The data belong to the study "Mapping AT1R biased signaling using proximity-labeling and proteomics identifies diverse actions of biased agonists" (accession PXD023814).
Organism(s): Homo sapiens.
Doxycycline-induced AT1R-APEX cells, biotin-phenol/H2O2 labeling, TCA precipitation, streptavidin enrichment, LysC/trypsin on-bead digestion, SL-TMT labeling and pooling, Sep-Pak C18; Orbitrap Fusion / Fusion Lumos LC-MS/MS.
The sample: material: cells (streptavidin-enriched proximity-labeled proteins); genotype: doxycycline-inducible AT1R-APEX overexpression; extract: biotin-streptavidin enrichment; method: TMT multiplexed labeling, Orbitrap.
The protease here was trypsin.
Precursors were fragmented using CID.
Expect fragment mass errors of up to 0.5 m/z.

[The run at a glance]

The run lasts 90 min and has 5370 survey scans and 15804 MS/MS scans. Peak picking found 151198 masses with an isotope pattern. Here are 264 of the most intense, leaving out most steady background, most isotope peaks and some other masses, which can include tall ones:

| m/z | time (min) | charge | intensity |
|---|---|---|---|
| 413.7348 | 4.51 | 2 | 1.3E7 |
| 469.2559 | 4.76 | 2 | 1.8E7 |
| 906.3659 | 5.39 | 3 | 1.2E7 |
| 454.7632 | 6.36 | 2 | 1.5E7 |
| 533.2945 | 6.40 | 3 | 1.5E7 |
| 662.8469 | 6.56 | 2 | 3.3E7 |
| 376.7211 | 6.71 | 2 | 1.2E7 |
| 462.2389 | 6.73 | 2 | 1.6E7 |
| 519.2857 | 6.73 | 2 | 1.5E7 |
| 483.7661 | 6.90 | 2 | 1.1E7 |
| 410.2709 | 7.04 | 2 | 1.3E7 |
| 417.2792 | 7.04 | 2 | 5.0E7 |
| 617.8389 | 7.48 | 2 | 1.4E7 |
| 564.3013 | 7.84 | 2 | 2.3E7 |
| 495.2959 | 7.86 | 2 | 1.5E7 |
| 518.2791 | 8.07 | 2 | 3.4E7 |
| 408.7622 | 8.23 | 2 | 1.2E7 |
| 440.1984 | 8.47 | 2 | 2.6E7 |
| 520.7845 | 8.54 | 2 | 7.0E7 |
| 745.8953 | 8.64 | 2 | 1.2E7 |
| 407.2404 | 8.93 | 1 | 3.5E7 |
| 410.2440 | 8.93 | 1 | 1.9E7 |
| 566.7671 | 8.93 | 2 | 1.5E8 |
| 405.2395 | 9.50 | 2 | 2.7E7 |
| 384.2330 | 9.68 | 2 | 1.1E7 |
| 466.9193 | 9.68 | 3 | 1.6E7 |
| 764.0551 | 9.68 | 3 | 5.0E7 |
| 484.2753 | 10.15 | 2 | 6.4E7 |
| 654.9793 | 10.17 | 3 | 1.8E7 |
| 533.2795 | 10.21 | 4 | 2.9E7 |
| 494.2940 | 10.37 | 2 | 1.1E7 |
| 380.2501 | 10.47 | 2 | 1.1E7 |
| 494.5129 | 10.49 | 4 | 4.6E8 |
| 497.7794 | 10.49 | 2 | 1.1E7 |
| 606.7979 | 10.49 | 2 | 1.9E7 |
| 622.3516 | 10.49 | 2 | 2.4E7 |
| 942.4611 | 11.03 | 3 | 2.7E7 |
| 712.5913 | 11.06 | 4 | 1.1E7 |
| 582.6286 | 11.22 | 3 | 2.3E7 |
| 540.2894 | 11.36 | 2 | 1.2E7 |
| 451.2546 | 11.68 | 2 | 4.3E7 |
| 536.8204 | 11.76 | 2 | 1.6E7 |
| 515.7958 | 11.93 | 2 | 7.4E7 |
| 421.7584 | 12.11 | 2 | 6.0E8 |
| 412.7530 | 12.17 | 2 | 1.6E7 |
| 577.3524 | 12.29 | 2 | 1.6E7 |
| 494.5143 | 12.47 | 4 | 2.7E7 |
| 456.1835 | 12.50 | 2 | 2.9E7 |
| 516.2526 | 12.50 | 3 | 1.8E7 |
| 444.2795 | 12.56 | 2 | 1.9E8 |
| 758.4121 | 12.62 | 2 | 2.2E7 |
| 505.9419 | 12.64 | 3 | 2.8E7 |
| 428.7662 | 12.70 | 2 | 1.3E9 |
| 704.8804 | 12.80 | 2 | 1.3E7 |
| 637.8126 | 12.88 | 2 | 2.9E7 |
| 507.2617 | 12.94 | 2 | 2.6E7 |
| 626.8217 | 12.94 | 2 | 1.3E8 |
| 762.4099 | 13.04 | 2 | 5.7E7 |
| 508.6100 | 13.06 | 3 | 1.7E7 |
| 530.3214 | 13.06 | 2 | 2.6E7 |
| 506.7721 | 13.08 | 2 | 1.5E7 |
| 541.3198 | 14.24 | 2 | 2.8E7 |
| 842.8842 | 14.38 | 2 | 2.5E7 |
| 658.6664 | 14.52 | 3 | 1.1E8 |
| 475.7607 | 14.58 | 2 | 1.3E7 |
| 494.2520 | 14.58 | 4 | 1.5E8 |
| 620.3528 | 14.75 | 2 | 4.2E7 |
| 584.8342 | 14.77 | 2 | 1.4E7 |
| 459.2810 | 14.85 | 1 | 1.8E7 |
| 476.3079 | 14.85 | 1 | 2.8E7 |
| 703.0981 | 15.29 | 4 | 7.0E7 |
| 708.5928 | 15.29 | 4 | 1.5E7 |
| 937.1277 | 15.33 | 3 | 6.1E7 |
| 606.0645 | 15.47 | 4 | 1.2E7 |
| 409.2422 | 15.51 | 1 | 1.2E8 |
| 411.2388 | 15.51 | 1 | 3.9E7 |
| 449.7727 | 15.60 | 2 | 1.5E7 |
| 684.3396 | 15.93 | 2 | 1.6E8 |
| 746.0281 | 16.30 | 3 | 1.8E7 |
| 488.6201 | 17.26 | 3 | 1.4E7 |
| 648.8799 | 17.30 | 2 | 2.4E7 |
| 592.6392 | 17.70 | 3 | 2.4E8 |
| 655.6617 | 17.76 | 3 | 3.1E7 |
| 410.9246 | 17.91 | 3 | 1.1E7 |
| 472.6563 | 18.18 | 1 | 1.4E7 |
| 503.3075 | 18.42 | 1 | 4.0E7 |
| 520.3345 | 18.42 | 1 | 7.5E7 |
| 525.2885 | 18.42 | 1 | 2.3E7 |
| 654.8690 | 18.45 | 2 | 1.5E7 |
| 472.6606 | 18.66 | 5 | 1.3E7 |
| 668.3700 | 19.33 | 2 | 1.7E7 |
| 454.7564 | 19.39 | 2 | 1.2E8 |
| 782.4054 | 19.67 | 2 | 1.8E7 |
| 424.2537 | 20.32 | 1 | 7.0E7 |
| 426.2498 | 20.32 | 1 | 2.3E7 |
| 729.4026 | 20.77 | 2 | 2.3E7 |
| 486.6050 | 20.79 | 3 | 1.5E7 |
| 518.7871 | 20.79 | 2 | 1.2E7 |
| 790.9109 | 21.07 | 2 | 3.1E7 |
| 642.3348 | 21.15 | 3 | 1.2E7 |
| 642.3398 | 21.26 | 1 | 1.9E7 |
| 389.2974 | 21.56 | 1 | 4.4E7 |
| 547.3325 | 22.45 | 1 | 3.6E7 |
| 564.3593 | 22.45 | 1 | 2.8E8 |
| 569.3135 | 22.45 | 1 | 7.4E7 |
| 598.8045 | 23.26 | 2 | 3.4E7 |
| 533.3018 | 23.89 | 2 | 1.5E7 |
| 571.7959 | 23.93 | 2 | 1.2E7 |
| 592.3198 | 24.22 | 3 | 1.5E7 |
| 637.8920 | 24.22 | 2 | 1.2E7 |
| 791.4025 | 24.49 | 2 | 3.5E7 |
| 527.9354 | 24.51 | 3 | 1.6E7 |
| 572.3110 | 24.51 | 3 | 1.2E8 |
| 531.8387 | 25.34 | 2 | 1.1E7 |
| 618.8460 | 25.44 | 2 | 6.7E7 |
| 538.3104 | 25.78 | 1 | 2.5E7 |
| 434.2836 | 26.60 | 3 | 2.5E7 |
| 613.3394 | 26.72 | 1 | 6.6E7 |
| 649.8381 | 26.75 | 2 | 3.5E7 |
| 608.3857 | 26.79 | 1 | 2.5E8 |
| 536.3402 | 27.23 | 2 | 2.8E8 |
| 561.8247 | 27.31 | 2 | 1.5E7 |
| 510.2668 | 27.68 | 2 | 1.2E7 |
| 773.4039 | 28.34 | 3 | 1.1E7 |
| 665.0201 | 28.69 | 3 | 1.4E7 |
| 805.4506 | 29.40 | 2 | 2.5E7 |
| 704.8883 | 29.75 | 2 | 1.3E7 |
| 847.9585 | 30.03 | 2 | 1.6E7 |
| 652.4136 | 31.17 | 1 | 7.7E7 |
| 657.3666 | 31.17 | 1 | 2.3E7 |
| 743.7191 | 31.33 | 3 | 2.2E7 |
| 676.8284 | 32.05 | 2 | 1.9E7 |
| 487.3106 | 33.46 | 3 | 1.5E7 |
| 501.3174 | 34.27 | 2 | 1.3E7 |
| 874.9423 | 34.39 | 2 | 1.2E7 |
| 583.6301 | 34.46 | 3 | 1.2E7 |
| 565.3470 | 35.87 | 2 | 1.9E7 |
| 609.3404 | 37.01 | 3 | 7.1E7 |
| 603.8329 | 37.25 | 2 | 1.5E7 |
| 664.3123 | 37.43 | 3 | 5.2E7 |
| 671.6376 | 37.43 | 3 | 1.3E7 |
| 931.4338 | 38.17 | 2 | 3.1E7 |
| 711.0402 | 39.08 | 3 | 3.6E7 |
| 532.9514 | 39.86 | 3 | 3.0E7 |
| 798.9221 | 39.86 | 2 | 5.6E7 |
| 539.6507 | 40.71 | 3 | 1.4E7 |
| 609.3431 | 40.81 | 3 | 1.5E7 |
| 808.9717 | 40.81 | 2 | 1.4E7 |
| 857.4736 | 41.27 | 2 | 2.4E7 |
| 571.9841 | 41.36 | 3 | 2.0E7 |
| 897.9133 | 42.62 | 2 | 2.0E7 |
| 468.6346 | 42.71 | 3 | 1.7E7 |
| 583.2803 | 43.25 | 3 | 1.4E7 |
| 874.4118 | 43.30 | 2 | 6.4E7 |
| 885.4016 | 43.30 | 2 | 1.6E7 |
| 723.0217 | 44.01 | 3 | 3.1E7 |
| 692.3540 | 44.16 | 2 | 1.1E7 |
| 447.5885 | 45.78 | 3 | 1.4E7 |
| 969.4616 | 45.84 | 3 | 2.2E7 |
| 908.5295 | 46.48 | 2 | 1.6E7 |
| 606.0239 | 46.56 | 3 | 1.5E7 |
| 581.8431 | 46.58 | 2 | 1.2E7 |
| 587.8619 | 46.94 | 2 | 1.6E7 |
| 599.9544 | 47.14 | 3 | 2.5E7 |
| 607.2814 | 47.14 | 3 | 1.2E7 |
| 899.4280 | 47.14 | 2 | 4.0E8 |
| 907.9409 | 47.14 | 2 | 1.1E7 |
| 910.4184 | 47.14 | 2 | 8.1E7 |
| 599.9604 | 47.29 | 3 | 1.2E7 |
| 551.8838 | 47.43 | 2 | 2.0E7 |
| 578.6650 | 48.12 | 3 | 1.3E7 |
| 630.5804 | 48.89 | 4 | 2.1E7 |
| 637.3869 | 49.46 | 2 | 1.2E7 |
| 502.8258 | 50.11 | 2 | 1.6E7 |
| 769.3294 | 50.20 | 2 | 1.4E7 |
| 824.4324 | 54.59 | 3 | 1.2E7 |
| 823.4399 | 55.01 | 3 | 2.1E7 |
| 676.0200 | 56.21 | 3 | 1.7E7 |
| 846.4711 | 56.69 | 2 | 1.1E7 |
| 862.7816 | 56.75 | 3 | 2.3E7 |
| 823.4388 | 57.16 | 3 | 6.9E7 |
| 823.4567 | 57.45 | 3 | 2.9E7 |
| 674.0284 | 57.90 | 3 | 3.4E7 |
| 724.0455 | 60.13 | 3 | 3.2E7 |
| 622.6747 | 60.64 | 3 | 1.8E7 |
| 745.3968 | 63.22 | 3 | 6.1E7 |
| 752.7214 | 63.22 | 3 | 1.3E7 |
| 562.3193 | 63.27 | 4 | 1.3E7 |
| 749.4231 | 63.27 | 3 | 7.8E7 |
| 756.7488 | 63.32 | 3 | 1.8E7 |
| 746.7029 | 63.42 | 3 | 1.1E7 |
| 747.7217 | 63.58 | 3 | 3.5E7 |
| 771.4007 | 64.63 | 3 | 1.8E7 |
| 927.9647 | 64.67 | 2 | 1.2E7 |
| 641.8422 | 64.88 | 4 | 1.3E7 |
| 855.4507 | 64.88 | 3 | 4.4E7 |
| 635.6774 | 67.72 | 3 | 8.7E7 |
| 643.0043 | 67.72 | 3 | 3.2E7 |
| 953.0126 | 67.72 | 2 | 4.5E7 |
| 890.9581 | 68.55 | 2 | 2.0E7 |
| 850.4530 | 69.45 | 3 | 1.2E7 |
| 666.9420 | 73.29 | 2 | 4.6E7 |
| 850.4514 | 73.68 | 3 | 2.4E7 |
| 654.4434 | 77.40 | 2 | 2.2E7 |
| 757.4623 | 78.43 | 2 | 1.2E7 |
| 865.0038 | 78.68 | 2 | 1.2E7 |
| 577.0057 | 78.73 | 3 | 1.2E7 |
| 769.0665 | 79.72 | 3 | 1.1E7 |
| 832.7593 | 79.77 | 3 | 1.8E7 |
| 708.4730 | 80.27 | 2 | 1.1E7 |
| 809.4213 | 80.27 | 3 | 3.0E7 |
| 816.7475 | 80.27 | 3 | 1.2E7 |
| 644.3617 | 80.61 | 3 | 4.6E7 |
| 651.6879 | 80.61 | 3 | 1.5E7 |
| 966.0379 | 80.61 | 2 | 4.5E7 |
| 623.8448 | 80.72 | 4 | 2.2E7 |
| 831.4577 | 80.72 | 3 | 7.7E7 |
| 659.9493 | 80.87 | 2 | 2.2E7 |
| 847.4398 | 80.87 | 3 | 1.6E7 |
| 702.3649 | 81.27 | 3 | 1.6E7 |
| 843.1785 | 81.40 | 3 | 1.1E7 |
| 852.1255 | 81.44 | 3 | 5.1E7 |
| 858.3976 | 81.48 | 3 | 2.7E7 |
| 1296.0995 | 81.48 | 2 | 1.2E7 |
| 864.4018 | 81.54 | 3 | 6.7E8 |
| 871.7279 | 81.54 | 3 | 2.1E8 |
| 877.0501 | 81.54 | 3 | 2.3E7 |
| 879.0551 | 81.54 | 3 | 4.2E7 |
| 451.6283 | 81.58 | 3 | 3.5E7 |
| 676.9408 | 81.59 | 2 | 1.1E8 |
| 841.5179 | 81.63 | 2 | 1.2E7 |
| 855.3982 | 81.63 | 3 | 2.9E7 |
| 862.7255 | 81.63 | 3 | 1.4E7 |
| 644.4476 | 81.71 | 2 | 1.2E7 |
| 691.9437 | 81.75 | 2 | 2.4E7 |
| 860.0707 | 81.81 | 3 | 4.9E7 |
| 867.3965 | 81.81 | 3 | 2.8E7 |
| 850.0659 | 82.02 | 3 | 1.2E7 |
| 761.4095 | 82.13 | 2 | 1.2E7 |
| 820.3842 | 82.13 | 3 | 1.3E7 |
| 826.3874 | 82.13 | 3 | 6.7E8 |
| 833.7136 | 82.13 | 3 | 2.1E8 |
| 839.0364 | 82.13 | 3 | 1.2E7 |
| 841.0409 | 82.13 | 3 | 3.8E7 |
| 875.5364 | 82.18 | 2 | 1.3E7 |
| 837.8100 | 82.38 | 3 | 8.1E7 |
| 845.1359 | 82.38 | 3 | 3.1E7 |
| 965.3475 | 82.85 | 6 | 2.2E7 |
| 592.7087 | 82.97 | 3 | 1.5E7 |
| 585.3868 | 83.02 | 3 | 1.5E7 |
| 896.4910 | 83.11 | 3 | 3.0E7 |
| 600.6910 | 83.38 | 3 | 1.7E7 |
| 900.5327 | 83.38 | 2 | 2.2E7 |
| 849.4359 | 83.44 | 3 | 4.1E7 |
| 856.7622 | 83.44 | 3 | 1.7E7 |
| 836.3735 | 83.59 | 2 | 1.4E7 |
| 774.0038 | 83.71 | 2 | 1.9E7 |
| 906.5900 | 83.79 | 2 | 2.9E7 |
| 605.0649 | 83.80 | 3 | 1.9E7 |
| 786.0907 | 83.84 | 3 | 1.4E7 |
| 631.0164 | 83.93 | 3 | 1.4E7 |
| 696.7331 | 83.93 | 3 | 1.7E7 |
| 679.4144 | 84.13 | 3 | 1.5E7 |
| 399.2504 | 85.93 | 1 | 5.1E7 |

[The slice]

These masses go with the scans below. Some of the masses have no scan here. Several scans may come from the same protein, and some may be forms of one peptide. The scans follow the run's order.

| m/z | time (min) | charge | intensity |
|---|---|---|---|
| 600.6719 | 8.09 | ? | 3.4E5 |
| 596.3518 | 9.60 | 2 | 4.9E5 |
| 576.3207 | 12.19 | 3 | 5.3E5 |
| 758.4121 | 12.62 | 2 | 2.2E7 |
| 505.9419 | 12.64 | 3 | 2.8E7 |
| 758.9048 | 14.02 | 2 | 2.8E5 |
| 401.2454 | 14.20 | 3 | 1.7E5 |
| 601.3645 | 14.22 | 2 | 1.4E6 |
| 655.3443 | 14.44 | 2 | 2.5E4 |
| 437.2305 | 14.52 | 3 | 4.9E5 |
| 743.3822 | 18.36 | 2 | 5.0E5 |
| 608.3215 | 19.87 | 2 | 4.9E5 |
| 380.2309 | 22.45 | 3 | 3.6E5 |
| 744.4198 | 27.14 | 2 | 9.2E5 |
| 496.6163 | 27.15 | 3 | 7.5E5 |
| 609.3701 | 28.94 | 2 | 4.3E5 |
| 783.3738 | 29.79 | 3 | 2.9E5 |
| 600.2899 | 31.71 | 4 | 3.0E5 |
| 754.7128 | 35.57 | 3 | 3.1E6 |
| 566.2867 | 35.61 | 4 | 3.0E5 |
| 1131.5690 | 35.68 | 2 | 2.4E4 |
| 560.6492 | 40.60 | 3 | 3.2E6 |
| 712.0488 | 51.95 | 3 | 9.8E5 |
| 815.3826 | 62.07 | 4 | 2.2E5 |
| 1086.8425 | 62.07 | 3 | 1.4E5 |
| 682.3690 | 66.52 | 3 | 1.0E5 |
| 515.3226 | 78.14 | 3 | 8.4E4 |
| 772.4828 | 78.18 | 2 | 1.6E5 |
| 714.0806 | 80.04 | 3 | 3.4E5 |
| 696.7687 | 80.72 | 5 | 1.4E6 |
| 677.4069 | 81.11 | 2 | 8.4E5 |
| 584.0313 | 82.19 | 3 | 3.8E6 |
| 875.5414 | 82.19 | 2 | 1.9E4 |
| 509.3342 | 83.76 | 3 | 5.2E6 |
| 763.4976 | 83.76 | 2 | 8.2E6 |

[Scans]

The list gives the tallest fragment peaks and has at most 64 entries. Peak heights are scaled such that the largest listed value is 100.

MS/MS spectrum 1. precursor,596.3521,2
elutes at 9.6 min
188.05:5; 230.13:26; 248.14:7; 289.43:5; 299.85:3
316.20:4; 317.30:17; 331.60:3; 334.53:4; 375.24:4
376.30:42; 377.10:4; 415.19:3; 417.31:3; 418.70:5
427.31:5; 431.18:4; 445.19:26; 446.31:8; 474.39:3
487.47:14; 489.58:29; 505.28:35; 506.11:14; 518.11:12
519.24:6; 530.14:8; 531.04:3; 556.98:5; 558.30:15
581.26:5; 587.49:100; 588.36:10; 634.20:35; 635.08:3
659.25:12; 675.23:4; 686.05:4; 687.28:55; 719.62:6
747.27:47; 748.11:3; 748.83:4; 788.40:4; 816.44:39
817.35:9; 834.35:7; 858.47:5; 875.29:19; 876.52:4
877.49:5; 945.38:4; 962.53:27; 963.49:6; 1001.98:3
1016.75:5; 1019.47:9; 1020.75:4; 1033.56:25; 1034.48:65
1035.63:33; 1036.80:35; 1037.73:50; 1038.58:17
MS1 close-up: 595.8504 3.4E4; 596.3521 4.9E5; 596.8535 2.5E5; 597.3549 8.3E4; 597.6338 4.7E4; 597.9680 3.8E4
Top candidate: [TMT6plex]-GSALEEK[TMT6plex], probability 40%; else another sequence or form, probability 60%
Source protein: Tumor necrosis factor ligand superfamily member 13B (TNFSF13B, Q9Y275), if the peptide is right
Ion assignments: y1 +K[TMT6plex] 376.30, y2 +E 505.28, y3 +E 634.20, y4 +L 747.27, b3 +[TMT6plex]-GSA 445.19, b4 +L 558.30, b5 +E 687.28, b6 +E 816.44, b3-H2O 427.31, a3 417.31, a5 659.25, a6 788.40, parent-H2O++ 587.49, y1 iso1 377.10, b3 iso1 446.31, y2 iso1 506.11, y3 iso1 635.08, y4 iso1 748.11, b6 iso1 817.35

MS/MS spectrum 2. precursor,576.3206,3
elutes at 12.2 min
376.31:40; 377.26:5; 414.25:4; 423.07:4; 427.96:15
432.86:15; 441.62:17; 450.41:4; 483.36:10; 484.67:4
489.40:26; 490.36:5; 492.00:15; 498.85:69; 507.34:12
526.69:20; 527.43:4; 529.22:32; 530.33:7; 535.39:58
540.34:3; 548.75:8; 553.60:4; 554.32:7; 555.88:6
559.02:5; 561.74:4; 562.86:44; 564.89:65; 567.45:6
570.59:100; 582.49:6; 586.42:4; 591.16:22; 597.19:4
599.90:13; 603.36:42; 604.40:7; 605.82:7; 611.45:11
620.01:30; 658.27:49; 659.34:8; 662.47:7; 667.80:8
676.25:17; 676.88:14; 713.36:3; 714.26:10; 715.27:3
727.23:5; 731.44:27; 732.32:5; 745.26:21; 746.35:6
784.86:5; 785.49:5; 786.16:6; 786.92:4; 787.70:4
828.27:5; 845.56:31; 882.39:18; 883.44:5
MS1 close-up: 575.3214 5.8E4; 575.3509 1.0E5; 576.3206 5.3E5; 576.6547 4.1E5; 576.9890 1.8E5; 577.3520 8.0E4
Top candidate: [TMT6plex]-ALDESHNQNLK[TMT6plex], probability 99%
Source protein: Serine/threonine-protein kinase 10 (STK10, O94804)
Ion assignments: y1 +K[TMT6plex] 376.31, y2 +L 489.40, y3 +N 603.36, y4 +Q 731.44, y5 +N 845.56, y6++ +H 492.00, y7++ +S 535.39, y8++ +E 599.90, b2 +[TMT6plex]-AL 414.25, b3 +D 529.22, b4 +E 658.27, b5 +S 745.26, b6 +H 882.39, b6++ 441.62, b7++ +N 498.85, b8++ +Q 562.86, b9++ +N 620.01, b10++ +L 676.25, b6-H2O++ or y9-H2O+++ 432.86, y10++ or y4-NH3 714.26, parent-H2O+++ 570.59, y1 iso1 377.26, y2 iso1 490.36, b3 iso1 530.33, y3 iso1 604.40, b4 iso1 659.34, y4 iso1 732.32, b5 iso1 746.35, b6 iso1 883.44

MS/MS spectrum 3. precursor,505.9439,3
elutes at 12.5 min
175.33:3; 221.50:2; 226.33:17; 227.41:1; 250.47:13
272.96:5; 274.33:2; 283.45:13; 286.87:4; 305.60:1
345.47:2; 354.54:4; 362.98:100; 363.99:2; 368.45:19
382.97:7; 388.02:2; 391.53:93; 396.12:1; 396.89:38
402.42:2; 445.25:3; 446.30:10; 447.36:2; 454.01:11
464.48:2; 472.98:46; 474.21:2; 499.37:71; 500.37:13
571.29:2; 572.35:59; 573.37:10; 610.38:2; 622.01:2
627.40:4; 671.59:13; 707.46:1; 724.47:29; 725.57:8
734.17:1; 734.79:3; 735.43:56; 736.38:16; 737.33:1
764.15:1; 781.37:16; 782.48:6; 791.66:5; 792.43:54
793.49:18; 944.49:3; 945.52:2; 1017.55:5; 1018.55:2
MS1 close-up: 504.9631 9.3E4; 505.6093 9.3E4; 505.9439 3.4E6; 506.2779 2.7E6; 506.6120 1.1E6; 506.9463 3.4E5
Top candidate: [TMT6plex]-QDVYGPQPQVR, probability 99%
Source protein: Catenin delta-1 (CTNND1, O60716)
Ion assignments: y4 499.37, y4++ 250.47, y5 +Q 627.40, y6 +P 724.47, y6++ 362.98, y7 +G 781.37, y7++ 391.53, y8 +Y 944.49, y8++ 472.98, b3 +[TMT6plex]-QDV 572.35, b4 +Y 735.43, b4++ 368.45, b5 +G 792.43, b5++ 396.89, b7 +PQ 1017.55, b9++ +PQ 622.01, b10++ +V 671.59, y4 iso1 500.37, b3 iso1 573.37, y6 iso1 725.57, b4 iso1 736.38, y7 iso1 782.48, b5 iso1 793.49, y8 iso1 945.52, b7 iso1 1018.55

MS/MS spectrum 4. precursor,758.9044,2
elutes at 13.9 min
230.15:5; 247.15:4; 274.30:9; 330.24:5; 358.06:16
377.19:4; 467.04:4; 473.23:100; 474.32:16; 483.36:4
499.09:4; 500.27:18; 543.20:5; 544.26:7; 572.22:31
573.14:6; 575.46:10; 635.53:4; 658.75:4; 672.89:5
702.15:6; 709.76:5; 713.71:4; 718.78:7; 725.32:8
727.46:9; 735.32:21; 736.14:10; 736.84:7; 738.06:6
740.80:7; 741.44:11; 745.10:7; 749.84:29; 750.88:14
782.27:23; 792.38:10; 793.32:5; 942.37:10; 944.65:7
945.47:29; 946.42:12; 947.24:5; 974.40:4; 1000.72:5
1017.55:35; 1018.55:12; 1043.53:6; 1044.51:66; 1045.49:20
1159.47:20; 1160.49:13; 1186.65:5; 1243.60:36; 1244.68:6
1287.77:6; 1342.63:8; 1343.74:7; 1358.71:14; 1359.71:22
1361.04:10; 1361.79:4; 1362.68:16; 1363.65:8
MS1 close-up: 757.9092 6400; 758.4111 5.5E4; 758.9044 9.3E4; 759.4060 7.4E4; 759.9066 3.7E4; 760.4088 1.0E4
Relative to scan 3, this peptide measures about 0.98 Da heavier. The peaks in common include that scan's b3, b4, b5 and b7.
Top candidate: [TMT6plex]-QDVYGPQPQ[Deamidated]VR, probability 95%
Source protein: Catenin delta-1 (CTNND1, O60716)
Ion assignments: y2 +VR 274.30, y4 +PQ[Deamidated] 500.27, y6 +PQ 725.32, y7 +G 782.27, y8 +Y 945.47, y9 +V 1044.51, y10 +D 1159.47, b1 +[TMT6plex]-Q 358.06, b2 +D 473.23, b3 +V 572.22, b4 +Y 735.32, b5 +G 792.38, b7 +PQ 1017.55, b9 +PQ[Deamidated] 1243.60, b10 +V 1342.63, a1 330.24, a3 544.26, parent-H2O++ 749.84, b2 iso1 474.32, b3 iso1 573.14, b4 iso1 736.14, b5 iso1 793.32, y8 iso1 946.42, b7 iso1 1018.55, y9 iso1 1045.49, y10 iso1 1160.49, b9 iso1 1244.68, b10 iso1 1343.74

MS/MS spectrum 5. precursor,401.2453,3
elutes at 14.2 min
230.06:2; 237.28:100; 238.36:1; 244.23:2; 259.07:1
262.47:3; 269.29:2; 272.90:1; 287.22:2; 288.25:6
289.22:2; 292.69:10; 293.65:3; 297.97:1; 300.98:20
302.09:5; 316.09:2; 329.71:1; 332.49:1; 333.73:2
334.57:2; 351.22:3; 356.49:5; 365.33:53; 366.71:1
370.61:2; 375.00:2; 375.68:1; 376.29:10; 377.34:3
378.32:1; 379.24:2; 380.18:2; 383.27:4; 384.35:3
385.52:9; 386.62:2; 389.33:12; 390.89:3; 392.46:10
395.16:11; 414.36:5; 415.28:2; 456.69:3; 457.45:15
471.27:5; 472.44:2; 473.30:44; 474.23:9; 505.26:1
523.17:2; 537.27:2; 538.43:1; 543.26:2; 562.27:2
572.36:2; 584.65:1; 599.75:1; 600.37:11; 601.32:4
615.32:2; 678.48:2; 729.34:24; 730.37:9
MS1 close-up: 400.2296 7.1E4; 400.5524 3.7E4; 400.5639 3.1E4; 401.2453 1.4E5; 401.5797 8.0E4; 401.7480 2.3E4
Top candidate: [TMT6plex]-ALGEEPK[TMT6plex], probability 95%
Source protein: Biotin--protein ligase (HLCS, P50747)
Ion assignments: y1 +K[TMT6plex] 376.29, y2 +P 473.30, y2++ 237.28, b2 +[TMT6plex]-AL 414.36, b3 +G 471.27, b4 +E 600.37, b4++ 300.98, b5 +E 729.34, b5++ 365.33, y1 iso1 377.34, b2 iso1 415.28, b3 iso1 472.44, y2 iso1 474.23, b4 iso1 601.32, b5 iso1 730.37

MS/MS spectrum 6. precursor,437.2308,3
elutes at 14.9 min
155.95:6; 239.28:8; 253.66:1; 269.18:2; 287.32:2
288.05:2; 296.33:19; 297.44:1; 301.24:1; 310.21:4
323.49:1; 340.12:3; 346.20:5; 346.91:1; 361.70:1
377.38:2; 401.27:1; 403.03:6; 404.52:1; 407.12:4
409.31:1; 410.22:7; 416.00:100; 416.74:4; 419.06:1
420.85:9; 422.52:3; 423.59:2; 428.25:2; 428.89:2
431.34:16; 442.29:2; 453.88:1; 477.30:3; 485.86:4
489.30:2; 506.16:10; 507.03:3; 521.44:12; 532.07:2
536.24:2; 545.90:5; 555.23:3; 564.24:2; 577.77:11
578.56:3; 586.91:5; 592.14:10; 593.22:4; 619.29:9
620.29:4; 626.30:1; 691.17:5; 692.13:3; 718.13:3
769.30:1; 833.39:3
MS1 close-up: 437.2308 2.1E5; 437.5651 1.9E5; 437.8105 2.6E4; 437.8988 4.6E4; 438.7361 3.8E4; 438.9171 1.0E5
Top candidate: [TMT6plex]-M[Oxidation]EIVDHALH, probability 99%
Source protein: Catenin delta-1 (CTNND1, O60716)
Ion assignments: y1 +H 155.95, y3 +AL 340.12, y4++ +H 239.28, y5 +D 592.14, y5++ 296.33, y6 +V 691.17, y6++ 346.20, b2 +[TMT6plex]-M[Oxidation]E 506.16, b3 +I 619.29, b5 +VD 833.39, b6++ +H 485.86, b7++ +A 521.44, b8++ +L 577.77, parent-H2O+++ 431.34, b2 iso1 507.03, y5 iso1 593.22, b3 iso1 620.29

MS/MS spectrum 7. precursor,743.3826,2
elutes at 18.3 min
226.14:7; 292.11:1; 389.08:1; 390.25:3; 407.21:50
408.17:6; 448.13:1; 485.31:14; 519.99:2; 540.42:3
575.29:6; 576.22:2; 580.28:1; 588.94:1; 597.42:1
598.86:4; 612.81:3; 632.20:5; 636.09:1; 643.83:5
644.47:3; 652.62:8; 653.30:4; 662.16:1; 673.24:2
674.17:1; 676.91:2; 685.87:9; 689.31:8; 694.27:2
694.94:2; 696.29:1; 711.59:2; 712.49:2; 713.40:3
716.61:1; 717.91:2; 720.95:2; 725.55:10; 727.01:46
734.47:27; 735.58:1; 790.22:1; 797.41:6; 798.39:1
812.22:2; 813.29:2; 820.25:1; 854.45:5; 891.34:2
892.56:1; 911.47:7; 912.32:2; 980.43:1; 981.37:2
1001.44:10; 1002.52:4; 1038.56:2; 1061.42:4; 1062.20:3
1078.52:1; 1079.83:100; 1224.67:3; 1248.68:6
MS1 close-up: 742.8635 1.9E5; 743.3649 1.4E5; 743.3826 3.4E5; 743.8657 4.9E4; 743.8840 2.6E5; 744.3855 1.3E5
Top candidate: [TMT6plex]-PGTPGGTGGPAPQY, probability 90%
Source protein: Ephrin type-B receptor 4 (EPHB4, P54760)
Ion assignments: y3 +PQY 407.21, y5 +PA 575.29, y6 +G 632.20, y7 +G 689.31, y11 1001.44, b3 +[TMT6plex]-PGT 485.31, b7 797.41, b8 +G 854.45, b9 +G 911.47, y3-NH3 390.25, b11-H2O 1061.42, parent-H2O++ 734.47, y3 iso1 408.17, y5 iso1 576.22, b7 iso1 798.39, b9 iso1 912.32, y11 iso1 1002.52

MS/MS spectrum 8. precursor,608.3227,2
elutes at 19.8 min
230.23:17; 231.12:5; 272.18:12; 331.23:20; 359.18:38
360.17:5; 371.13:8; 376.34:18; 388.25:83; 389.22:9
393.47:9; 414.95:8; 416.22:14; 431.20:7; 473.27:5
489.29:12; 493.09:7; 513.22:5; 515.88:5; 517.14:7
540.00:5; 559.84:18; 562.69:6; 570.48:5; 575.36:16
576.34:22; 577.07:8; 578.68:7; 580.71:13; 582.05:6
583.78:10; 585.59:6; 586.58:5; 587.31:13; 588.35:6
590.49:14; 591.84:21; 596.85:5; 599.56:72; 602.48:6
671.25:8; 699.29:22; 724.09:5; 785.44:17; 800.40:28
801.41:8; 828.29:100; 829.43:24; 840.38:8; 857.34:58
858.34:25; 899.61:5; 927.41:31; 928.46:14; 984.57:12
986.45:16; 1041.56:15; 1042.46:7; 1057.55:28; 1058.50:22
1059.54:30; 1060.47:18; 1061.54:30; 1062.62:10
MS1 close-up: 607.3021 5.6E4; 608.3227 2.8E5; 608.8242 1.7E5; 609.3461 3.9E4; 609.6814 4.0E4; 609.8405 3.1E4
Top candidate: [TMT6plex]-EGPWEVGGR, probability 99%
Source protein: Junctional cadherin 5-associated protein (JCAD, Q9P266)
Ion assignments: y4 388.25, y5 +E 517.14, y7 +PW 800.40, y8 +G 857.34, b1 +[TMT6plex]-E 359.18, b2 +G 416.22, b3 +P 513.22, b4 +W 699.29, b5 +E 828.29, b6 +V 927.41, b7 +G 984.57, b8 +G 1041.56, y3-NH3 272.18, y4-NH3 371.13, y8-NH3 840.38, a1 331.23, parent-H2O++ 599.56, b1 iso1 360.17, y4 iso1 389.22, y7 iso1 801.41, b5 iso1 829.43, y8 iso1 858.34, b6 iso1 928.46, b8 iso1 1042.46

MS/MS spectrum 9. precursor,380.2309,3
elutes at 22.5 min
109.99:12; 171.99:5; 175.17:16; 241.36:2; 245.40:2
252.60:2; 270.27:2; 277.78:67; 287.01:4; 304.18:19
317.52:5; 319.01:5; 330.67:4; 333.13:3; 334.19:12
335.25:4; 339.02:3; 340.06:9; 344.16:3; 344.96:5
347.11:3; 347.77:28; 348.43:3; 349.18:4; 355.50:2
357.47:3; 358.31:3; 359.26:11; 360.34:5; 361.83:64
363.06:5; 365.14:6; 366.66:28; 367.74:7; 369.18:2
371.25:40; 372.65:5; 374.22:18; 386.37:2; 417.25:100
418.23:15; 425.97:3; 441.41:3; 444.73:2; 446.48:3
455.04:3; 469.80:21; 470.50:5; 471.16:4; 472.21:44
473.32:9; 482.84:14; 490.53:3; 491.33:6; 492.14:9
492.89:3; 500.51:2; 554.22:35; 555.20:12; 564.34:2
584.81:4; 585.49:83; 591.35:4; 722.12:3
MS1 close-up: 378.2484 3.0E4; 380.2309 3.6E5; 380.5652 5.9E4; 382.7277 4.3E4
Top candidate: [TMT6plex]-ELLHLER, probability 85%; else [TMT6plex]-EILHLER, probability 10%
Leucine and isoleucine cannot be told apart here.
Source protein: Diacylglycerol kinase eta (DGKH, Q86XP1) (or a close relative)
Ion assignments, assuming the first: y1 +R 175.17, y2 +E 304.18, y3 +L 417.25, y4 +H 554.22, y4++ 277.78, y5++ +L 334.19, b1 +[TMT6plex]-E 359.26, b2 +L 472.21, b3 +L 585.49, b4++ +H 361.83, b6++ +LE 482.84, parent-H2O+++ 374.22, Imm-H 109.99, b2 iso1 473.32, y4 iso1 555.20

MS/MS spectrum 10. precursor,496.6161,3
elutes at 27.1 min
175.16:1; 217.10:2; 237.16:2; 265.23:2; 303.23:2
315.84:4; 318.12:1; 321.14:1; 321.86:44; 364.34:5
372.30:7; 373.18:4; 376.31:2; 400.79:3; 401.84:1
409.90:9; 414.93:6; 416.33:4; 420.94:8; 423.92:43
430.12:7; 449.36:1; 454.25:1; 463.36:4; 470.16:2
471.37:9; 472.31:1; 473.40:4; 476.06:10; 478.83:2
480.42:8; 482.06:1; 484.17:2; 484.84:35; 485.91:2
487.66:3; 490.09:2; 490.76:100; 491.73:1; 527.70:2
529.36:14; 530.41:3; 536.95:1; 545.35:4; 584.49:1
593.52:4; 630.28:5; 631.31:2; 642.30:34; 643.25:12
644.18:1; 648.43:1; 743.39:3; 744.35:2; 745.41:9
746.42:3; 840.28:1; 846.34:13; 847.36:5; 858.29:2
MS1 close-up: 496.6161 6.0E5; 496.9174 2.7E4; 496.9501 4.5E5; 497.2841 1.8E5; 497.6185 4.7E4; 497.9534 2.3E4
Top candidate: [TMT6plex]-SIVTDTPELQR, probability 99%
Source protein: Isoform 2 of Nebulette (NEBL, O76041-2)
Ion assignments: y2 +QR 303.23, y3 +L 416.33, y4 +E 545.35, y5 +P 642.30, y5++ 321.86, y6 +T 743.39, y6++ 372.30, y8++ +TD 480.42, b3 +[TMT6plex]-SIV 529.36, b4 +T 630.28, b5 +D 745.41, b6 +T 846.34, b6++ 423.92, b9++ +PEL 593.52, y8-H2O++ 471.37, b7-H2O++ 463.36, parent-H2O+++ 490.76, b3 iso1 530.41, b4 iso1 631.31, y5 iso1 643.25, y6 iso1 744.35, b5 iso1 746.42, b6 iso1 847.36

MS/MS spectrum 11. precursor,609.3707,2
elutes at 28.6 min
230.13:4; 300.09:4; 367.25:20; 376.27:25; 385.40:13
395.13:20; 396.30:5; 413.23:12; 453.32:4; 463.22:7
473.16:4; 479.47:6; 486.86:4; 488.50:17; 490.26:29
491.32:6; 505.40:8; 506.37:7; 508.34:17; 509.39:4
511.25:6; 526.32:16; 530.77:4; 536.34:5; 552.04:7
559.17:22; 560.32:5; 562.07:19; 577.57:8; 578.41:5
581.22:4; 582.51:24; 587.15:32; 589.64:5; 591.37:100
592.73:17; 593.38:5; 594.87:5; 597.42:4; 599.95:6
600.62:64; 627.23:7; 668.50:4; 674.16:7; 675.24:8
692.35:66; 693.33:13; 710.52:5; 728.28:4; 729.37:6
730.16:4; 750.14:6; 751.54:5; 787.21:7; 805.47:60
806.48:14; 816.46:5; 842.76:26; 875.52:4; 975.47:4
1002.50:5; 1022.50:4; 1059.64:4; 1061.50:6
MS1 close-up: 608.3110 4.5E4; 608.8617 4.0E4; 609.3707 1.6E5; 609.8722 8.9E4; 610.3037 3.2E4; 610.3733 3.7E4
Top candidate: EIGILTTNK[TMT6plex], probability 99%
Source protein: Abl interactor 1 (ABI1, Q8IZP0) (or a close relative)
Ion assignments: y1 +K[TMT6plex] 376.27, y2 +N 490.26, y3 +T 591.37, y4 +T 692.35, y5 +L 805.47, y7++ +GI 488.50, b3 +EIG 300.09, b4 +I 413.23, b5 +L 526.32, b4-H2O 395.13, b5-H2O 508.34, parent-H2O++ 600.62, b4-H2O iso1 396.30, y2 iso1 491.32, b5-H2O iso1 509.39, y4 iso1 693.33, y5 iso1 806.48

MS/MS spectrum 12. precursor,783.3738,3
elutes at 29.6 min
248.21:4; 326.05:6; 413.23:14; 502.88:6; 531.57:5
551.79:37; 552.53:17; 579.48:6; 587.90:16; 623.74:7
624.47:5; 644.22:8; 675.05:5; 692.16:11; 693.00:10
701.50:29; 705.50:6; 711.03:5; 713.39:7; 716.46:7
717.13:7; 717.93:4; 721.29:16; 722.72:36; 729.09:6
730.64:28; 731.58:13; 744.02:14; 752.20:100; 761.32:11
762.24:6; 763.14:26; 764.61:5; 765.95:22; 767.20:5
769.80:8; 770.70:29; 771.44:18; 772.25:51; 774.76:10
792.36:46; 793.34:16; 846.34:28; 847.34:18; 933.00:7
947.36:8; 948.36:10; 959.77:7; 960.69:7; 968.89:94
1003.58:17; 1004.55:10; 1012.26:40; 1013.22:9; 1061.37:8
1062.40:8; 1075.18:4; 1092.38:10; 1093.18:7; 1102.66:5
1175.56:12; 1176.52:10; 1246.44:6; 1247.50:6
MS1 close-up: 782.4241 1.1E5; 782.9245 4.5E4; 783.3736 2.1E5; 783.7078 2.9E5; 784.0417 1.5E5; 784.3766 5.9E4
Top candidate: [TMT6plex]-YQEAAPNVANNTGPHAASC[Carbamidomethyl]F, probability 99%
Source protein: Catenin delta-1 (CTNND1, O60716)
Ion assignments: y2 +C[Carbamidomethyl]F 326.05, y3 +S 413.23, y6 +HAA 692.16, y8 +GP 846.34, y9 +T 947.36, y10 +N 1061.37, y10++ 531.57, y11 +N 1175.56, y12 +A 1246.44, y12++ 623.74, y14++ +NV 730.64, b4 721.29, b5 +A 792.36, b7 +PN 1003.58, b8 +V 1102.66, b8++ 551.79, b10++ +AN 644.22, b11++ +N 701.50, b12++ +T 752.20, b16++ 933.00, b17++ +A 968.89, b18++ +S 1012.26, b19++ +C[Carbamidomethyl] 1092.38, y7-H2O or b13-H2O++ 771.44, b5 iso1 793.34, y8 iso1 847.34, b7 iso1 1004.55, y11 iso1 1176.52

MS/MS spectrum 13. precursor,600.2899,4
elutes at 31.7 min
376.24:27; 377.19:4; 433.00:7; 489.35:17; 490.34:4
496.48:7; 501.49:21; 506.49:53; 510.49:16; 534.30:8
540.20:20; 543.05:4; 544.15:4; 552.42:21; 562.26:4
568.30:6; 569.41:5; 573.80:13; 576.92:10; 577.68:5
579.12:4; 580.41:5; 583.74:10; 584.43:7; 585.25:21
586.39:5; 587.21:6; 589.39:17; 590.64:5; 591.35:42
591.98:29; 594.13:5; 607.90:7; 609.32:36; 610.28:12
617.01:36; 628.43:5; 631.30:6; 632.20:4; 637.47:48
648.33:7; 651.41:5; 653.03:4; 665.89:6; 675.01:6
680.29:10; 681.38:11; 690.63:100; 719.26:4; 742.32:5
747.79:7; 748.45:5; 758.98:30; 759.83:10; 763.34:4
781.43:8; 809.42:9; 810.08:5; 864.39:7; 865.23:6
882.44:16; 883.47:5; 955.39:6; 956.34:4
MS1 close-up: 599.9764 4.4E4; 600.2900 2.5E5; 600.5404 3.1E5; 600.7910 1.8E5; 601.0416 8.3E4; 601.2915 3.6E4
Top candidate: no peptide assigned

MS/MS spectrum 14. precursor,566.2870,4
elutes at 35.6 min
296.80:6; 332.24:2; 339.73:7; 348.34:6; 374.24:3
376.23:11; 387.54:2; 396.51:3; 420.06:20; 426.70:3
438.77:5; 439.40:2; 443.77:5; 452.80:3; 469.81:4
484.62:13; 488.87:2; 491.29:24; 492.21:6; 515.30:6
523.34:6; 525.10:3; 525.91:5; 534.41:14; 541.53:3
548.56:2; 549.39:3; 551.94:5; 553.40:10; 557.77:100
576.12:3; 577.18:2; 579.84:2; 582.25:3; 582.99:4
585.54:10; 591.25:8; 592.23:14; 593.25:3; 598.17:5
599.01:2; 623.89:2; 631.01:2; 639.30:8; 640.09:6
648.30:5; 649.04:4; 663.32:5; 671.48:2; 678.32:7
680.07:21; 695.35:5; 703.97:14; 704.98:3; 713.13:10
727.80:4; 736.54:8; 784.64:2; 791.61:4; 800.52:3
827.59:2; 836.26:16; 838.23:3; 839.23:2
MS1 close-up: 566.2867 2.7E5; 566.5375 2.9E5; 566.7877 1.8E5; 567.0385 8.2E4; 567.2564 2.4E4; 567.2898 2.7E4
Top candidate: [TMT6plex]-VADYC[Carbamidomethyl]ENNYIQATDK[TMT6plex], probability 99%
Source protein: Abl interactor 1 (ABI1, Q8IZP0)
Ion assignments: y1 +K[TMT6plex] 376.23, y2 +D 491.29, y3 +T 592.23, y4 +A 663.32, y7++ +YIQ 534.41, y10++ +ENN 713.13, b3 +[TMT6plex]-VAD 515.30, b4 +Y 678.32, b9++ 680.07, b10++ +I 736.54, b12++ +QA 836.26, b12+++ 557.77, y10-H2O++ 703.97, y2 iso1 492.21, y3 iso1 593.25

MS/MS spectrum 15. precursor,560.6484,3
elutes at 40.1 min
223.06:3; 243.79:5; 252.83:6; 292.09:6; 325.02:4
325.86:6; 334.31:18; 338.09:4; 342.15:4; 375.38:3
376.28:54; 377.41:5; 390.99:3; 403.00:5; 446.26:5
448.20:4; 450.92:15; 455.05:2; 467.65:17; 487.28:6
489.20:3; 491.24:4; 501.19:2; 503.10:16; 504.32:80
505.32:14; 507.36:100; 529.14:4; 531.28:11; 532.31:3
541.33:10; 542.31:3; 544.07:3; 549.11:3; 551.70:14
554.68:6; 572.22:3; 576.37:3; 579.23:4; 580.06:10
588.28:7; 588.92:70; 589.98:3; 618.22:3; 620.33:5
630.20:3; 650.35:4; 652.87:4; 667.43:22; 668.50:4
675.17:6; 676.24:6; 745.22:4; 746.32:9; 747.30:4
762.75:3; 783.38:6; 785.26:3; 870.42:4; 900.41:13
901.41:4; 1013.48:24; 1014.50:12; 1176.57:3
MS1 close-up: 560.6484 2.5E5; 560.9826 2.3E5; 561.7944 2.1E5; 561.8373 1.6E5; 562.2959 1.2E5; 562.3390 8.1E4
Top candidate: [TMT6plex]-ESIPEDLYQK[TMT6plex], probability 99%
Source protein: Biotin--protein ligase (HLCS, P50747)
Ion assignments: y1 +K[TMT6plex] 376.28, y2 +Q 504.32, y3 +Y 667.43, y3++ 334.31, y5++ +DL 448.20, b2 +[TMT6plex]-ES 446.26, b6 900.41, b6++ 450.92, b7 +L 1013.48, b7++ 507.36, b8 +Y 1176.57, b8++ 588.92, y2-NH3 487.28, y3-NH3 650.35, b3-H2O 541.33, b8-H2O++ 580.06, a3 531.28, y1 iso1 377.41, y2 iso1 505.32, b3-H2O iso1 542.31, y3 iso1 668.50, b6 iso1 901.41, b7 iso1 1014.50

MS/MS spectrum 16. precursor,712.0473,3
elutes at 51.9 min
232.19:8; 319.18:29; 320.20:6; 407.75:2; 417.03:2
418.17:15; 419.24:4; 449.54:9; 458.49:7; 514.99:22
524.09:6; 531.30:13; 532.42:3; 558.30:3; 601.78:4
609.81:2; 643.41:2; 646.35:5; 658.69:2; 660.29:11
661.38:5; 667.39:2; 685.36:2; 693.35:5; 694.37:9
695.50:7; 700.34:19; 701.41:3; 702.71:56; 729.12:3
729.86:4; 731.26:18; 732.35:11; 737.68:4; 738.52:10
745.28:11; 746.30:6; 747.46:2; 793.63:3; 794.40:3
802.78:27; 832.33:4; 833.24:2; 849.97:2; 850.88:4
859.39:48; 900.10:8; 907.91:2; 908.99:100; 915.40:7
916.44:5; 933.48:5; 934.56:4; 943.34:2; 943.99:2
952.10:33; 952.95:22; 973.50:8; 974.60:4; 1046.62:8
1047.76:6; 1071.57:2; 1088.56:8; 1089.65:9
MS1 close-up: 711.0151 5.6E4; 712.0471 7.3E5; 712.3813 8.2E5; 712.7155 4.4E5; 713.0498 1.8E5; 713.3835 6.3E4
Top candidate: [TMT6plex]-TVTDVSTIDGNAAELVSGR, probability 99%
Source protein: Isoform 6 of PALM2-AKAP2 fusion protein (PALM2AKAP2, Q9Y2D5-8) (or a close relative)
Ion assignments: y2 +GR 232.19, y3 +S 319.18, y4 +V 418.17, y6 +EL 660.29, y7 +A 731.26, y10 +GNA 973.50, y11 +D 1088.56, b4 646.35, b6 +VS 832.33, b7 +T 933.48, b8 +I 1046.62, b10++ +DG 609.81, b12++ +NA 702.71, b15++ +AEL 859.39, b17++ +VS 952.10, b7-H2O 915.40, b12-H2O++ 693.35, y5 or b3 531.30, b5 or y15++ 745.28, y16++ or b14++ 802.78, y4 iso1 419.24, y6 iso1 661.38, y7 iso1 732.35, b6 iso1 833.24, b7 iso1 934.56, y10 iso1 974.60, b8 iso1 1047.76

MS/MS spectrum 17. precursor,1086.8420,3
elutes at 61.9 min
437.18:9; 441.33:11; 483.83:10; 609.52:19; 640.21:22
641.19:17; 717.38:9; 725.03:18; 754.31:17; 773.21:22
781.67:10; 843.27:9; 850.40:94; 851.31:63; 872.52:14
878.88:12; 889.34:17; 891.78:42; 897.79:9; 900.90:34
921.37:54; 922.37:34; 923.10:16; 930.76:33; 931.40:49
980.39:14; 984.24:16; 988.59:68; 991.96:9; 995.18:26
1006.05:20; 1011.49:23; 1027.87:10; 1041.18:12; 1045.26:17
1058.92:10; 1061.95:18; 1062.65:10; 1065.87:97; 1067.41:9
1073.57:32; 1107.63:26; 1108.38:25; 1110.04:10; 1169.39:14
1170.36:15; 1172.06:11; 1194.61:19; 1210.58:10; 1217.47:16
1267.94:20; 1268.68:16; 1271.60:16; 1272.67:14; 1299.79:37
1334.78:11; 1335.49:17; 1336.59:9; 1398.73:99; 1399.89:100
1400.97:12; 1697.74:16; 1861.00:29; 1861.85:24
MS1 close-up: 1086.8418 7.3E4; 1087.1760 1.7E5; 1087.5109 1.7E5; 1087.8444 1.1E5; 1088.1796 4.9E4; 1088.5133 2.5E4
Top candidate: [TMT6plex]-SYEDM[Oxidation]IGEEVPSDQYYWAPLAQHER, probability 99%
Source protein: Catenin delta-1 (CTNND1, O60716)
Ion assignments: y3 +HER 441.33, y5 +AQ 640.21, y7 +PL 850.40, y8 +A 921.37, y9 +W 1107.63, y11++ +YY 717.38, y12++ +Q 781.67, y15 +PSD 1861.00, y15++ 931.40, y16++ +V 980.39, y17++ +E 1045.26, y20++ +IGE 1194.61, b3 +[TMT6plex]-SYE 609.52, b9 1299.79, b10 +V 1398.73, b13 +PSD 1697.74, b15++ +QY 995.18, b17++ +YW 1169.39, a9 1271.60, y7 iso1 851.31, y8 iso1 922.37, b10 iso1 1399.89, y15 iso1 1861.85

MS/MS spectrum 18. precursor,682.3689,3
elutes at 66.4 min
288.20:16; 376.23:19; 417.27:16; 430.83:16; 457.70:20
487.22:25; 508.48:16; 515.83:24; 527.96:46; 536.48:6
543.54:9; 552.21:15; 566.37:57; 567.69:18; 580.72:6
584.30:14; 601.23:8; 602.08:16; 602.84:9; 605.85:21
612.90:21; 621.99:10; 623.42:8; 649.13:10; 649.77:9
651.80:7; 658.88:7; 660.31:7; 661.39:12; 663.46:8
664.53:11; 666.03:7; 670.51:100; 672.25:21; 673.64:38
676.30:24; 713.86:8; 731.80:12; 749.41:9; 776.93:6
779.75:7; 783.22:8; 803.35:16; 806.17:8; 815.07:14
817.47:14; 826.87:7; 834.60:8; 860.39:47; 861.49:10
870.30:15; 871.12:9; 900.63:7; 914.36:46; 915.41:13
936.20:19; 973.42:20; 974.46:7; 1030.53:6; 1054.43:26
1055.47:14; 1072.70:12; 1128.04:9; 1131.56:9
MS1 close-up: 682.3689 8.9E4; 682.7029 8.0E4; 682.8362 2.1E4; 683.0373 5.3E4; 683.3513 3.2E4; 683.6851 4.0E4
Top candidate: [TMT6plex]-ELEAMGLGTPSEAIEIR, probability 99%
Source protein: a variant or close relative of Transforming acidic coiled-coil-containing protein 2 (TACC2, O95359)
Ion assignments: y2 +IR 288.20, y3 +E 417.27, y7 817.47, y8 +P 914.36, y8++ 457.70, y9++ +T 508.48, y10 +G 1072.70, y12++ +GL 621.99, b4 672.25, b5 +M 803.35, b6 +G 860.39, b7 +L 973.42, b8 +G 1030.53, b8++ 515.83, b9 +T 1131.56, b9++ 566.37, b14++ 815.07, b16++ +EI 936.20, y10-H2O++ 527.96, b10-H2O++ 605.85, b13-H2O++ 749.41, b6 iso1 861.49, y8 iso1 915.41, b7 iso1 974.46

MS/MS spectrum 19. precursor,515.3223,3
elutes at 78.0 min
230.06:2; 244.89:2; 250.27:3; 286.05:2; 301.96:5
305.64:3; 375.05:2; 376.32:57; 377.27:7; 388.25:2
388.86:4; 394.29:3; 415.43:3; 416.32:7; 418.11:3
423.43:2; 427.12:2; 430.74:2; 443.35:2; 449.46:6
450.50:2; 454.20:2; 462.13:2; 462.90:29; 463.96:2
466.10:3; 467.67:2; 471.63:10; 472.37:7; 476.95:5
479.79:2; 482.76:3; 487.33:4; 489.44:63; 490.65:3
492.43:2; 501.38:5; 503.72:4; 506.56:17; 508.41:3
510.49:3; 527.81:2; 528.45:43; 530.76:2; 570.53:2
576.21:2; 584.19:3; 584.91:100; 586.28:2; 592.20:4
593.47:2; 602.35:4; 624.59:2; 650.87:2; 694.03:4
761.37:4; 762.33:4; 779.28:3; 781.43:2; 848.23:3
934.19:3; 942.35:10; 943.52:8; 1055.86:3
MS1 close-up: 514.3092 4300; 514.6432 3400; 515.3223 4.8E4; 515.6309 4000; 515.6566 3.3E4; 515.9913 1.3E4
Top candidate: [TMT6plex]-LYSVSYLLK[TMT6plex], probability 90%; else [TMT6plex]-FLINPELIISR, probability 10%
Another sequence also explains some of the peaks.
Ion assignments, assuming the first: y1 +K[TMT6plex] 376.32, y2 +L 489.44, y3 +L 602.35, b2 +[TMT6plex]-LY 506.56, b3 +S 593.47, b6 +VSY 942.35, b6++ 471.63, b7++ +L 528.45, b8++ +L 584.91, b6-H2O++ 462.90, y1 iso1 377.27

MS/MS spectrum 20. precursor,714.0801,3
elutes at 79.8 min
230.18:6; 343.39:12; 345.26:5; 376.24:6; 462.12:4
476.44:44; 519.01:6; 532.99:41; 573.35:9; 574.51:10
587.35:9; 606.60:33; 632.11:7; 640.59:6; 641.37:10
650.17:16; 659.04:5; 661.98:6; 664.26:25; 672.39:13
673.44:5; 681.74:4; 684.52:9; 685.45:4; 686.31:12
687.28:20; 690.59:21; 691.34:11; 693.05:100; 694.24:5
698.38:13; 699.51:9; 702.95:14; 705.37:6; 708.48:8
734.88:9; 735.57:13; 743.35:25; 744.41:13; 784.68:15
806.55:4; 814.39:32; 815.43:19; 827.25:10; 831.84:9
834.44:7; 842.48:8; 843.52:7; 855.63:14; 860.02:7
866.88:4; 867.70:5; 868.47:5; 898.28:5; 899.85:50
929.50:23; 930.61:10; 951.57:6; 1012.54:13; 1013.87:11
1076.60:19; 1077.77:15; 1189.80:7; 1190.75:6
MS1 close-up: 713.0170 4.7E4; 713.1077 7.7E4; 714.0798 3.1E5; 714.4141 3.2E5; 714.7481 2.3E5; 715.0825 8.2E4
Top candidate: [TMT6plex]-IPFVQHLM[Oxidation]SVAVVEAVR, probability 99%
Source protein: Biotin--protein ligase (HLCS, P50747)
Ion assignments: y3 +AVR 345.26, y5 +VE 573.35, y6 +V 672.39, y7 +A 743.35, y8 +V 842.48, y9 +S 929.50, y10 +M[Oxidation] 1076.60, y11 +L 1189.80, y12++ +H 664.26, y16++ 899.85, b1 +[TMT6plex]-I 343.39, b3 +PF 587.35, b4 +V 686.31, b5 +Q 814.39, b6 +H 951.57, b6++ 476.44, b7++ +L 532.99, b8++ +M[Oxidation] 606.60, b9++ +S 650.17, b11++ +VA 734.88, b12++ +V 784.68, b10-H2O++ 690.59, y6 iso1 673.44, y7 iso1 744.41, b5 iso1 815.43, y9 iso1 930.61, y10 iso1 1077.77, y11 iso1 1190.75

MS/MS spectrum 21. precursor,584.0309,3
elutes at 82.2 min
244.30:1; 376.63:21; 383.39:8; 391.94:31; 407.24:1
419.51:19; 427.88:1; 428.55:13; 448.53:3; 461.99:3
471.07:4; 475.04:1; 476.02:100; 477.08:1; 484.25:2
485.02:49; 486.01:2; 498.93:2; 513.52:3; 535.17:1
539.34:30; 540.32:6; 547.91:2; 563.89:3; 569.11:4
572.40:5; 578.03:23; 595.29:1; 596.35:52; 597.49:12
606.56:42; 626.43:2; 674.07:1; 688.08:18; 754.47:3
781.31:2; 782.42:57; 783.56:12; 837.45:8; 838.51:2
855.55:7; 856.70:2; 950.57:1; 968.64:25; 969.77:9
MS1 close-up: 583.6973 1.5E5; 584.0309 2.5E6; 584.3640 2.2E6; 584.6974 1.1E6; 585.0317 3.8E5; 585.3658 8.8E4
Top candidate: [TMT6plex]-ALVLQTIWGYK[TMT6plex], probability 99%
Source protein: Catenin delta-1 (CTNND1, O60716)
Ion assignments: y2 +YK[TMT6plex] 539.34, y3 +G 596.35, y4 +W 782.42, y4++ 391.94, y5++ +I 448.53, b3 +[TMT6plex]-ALV 513.52, b4 +L 626.43, b5 +Q 754.47, b6 +T 855.55, b6++ 428.55, b7 +I 968.64, b7++ 485.02, b9++ +WG 606.56, b10++ +Y 688.08, b6-H2O 837.45, b6-H2O++ 419.51, b7-H2O++ 476.02, y2 iso1 540.32, y3 iso1 597.49, y4 iso1 783.56, b6 iso1 856.70, b7 iso1 969.77

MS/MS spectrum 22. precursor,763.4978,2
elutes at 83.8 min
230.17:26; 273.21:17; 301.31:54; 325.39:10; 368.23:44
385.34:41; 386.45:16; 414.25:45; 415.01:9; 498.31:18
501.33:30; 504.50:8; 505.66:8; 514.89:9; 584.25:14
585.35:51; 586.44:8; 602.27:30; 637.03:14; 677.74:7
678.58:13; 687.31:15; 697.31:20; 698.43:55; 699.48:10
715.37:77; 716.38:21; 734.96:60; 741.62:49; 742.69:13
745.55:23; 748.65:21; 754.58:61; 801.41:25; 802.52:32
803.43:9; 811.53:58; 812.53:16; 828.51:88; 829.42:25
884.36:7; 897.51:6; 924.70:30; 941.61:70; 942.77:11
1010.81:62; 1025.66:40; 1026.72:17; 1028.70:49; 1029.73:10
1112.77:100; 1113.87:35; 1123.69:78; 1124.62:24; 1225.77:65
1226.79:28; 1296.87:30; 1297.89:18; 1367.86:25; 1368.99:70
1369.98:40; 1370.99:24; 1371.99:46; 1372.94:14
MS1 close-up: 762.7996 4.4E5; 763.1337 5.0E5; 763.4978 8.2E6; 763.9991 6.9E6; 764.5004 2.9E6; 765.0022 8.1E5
Top candidate: [TMT6plex]-ALSTLLISIPLR, probability 99%
Source protein: Biotin--protein ligase (HLCS, P50747)
Ion assignments: y3 +PLR 385.34, y4 +I 498.31, y5 +S 585.35, y6 +I 698.43, y7 +L 811.53, y8 +L 924.70, y9 +T 1025.66, y10 +S 1112.77, y11 +L 1225.77, b1 +[TMT6plex]-A 301.31, b2 +L 414.25, b3 +S 501.33, b4 +T 602.27, b5 +L 715.37, b6 +L 828.51, b7 +I 941.61, b8 +S 1028.70, y9-H2O++ 504.50, b4-H2O 584.25, b5-H2O 697.31, b9-H2O 1123.69, a1 273.21, parent-H2O++ 754.58, y5 iso1 586.44, y6 iso1 699.48, b5 iso1 716.38, y7 iso1 812.53, b6 iso1 829.42, b7 iso1 942.77, y9 iso1 1026.72, b8 iso1 1029.73, y10 iso1 1113.87, b9-H2O iso1 1124.62, y11 iso1 1226.79

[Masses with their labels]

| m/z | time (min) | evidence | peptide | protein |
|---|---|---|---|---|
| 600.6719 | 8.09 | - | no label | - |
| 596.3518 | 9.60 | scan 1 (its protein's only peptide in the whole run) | [TMT6plex]-GSALEEK[TMT6plex] (only a guess) | TNFSF13B, if the peptide is right (rests on one peptide) |
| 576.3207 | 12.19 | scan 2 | [TMT6plex]-ALDESHNQNLK[TMT6plex] | STK10 |
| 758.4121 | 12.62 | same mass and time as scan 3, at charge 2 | [TMT6plex]-QDVYGPQPQVR | CTNND1 |
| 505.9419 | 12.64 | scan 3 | [TMT6plex]-QDVYGPQPQVR | CTNND1 |
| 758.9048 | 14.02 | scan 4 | [TMT6plex]-QDVYGPQPQ[Deamidated]VR | CTNND1 |
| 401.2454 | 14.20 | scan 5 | [TMT6plex]-ALGEEPK[TMT6plex] | HLCS |
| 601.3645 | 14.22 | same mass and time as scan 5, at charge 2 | [TMT6plex]-ALGEEPK[TMT6plex] | HLCS |
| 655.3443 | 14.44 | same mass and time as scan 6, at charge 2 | [TMT6plex]-M[Oxidation]EIVDHALH | CTNND1 |
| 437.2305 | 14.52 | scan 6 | [TMT6plex]-M[Oxidation]EIVDHALH | CTNND1 |
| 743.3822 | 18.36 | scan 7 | [TMT6plex]-PGTPGGTGGPAPQY | EPHB4 |
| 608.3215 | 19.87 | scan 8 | [TMT6plex]-EGPWEVGGR | JCAD |
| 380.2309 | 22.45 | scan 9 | [TMT6plex]-ELLHLER | DGKH (or a close relative) |
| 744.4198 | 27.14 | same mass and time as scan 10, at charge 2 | [TMT6plex]-SIVTDTPELQR | NEBL |
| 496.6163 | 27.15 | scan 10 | [TMT6plex]-SIVTDTPELQR | NEBL |
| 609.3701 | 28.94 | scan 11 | EIGILTTNK[TMT6plex] | ABI1 (or a close relative) |
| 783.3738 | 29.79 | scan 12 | [TMT6plex]-YQEAAPNVANNTGPHAASC[Carbamidomethyl]F | CTNND1 |
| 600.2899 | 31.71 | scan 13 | no label | - |
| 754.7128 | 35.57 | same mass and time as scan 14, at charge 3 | [TMT6plex]-VADYC[Carbamidomethyl]ENNYIQATDK[TMT6plex] | ABI1 |
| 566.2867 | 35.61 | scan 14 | [TMT6plex]-VADYC[Carbamidomethyl]ENNYIQATDK[TMT6plex] | ABI1 |
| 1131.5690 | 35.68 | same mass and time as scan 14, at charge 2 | [TMT6plex]-VADYC[Carbamidomethyl]ENNYIQATDK[TMT6plex] | ABI1 |
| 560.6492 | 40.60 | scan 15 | [TMT6plex]-ESIPEDLYQK[TMT6plex] | HLCS |
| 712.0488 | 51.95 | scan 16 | [TMT6plex]-TVTDVSTIDGNAAELVSGR | PALM2AKAP2 (or a close relative) |
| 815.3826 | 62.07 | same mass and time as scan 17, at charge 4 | [TMT6plex]-SYEDM[Oxidation]IGEEVPSDQYYWAPLAQHER | CTNND1 |
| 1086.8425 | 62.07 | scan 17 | [TMT6plex]-SYEDM[Oxidation]IGEEVPSDQYYWAPLAQHER | CTNND1 |
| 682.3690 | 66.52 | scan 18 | [TMT6plex]-ELEAMGLGTPSEAIEIR | a variant or close relative of TACC2 |
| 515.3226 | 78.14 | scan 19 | [TMT6plex]-LYSVSYLLK[TMT6plex] | - |
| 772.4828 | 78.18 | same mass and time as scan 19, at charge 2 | [TMT6plex]-LYSVSYLLK[TMT6plex] | - |
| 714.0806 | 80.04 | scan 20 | [TMT6plex]-IPFVQHLM[Oxidation]SVAVVEAVR | HLCS |
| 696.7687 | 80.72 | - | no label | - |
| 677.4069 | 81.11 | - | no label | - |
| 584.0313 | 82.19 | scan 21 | [TMT6plex]-ALVLQTIWGYK[TMT6plex] | CTNND1 |
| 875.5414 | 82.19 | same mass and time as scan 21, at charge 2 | [TMT6plex]-ALVLQTIWGYK[TMT6plex] | CTNND1 |
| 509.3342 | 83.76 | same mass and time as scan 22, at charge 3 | [TMT6plex]-ALSTLLISIPLR | HLCS |
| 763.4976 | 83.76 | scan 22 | [TMT6plex]-ALSTLLISIPLR | HLCS |

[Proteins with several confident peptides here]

- Scans 3, 4, 6, 12, 17 and 21: 5 peptides of Catenin delta-1 (CTNND1, O60716). These scans cover residues 254-264, 320-344, 487-495, 600-619 and 823-833 of its 968 residues.
- Scans 5, 15, 20 and 22: 4 peptides of Biotin--protein ligase (HLCS, P50747). These scans cover residues 68-74, 223-232, 520-531 and 538-554 of its 726 residues.
- Scans 11 and 14: 2 peptides of Abl interactor 1 (ABI1, Q8IZP0). These scans cover residues 29-43 and 108-116 of its 508 residues. 1 of the peptides could also come from a close relative.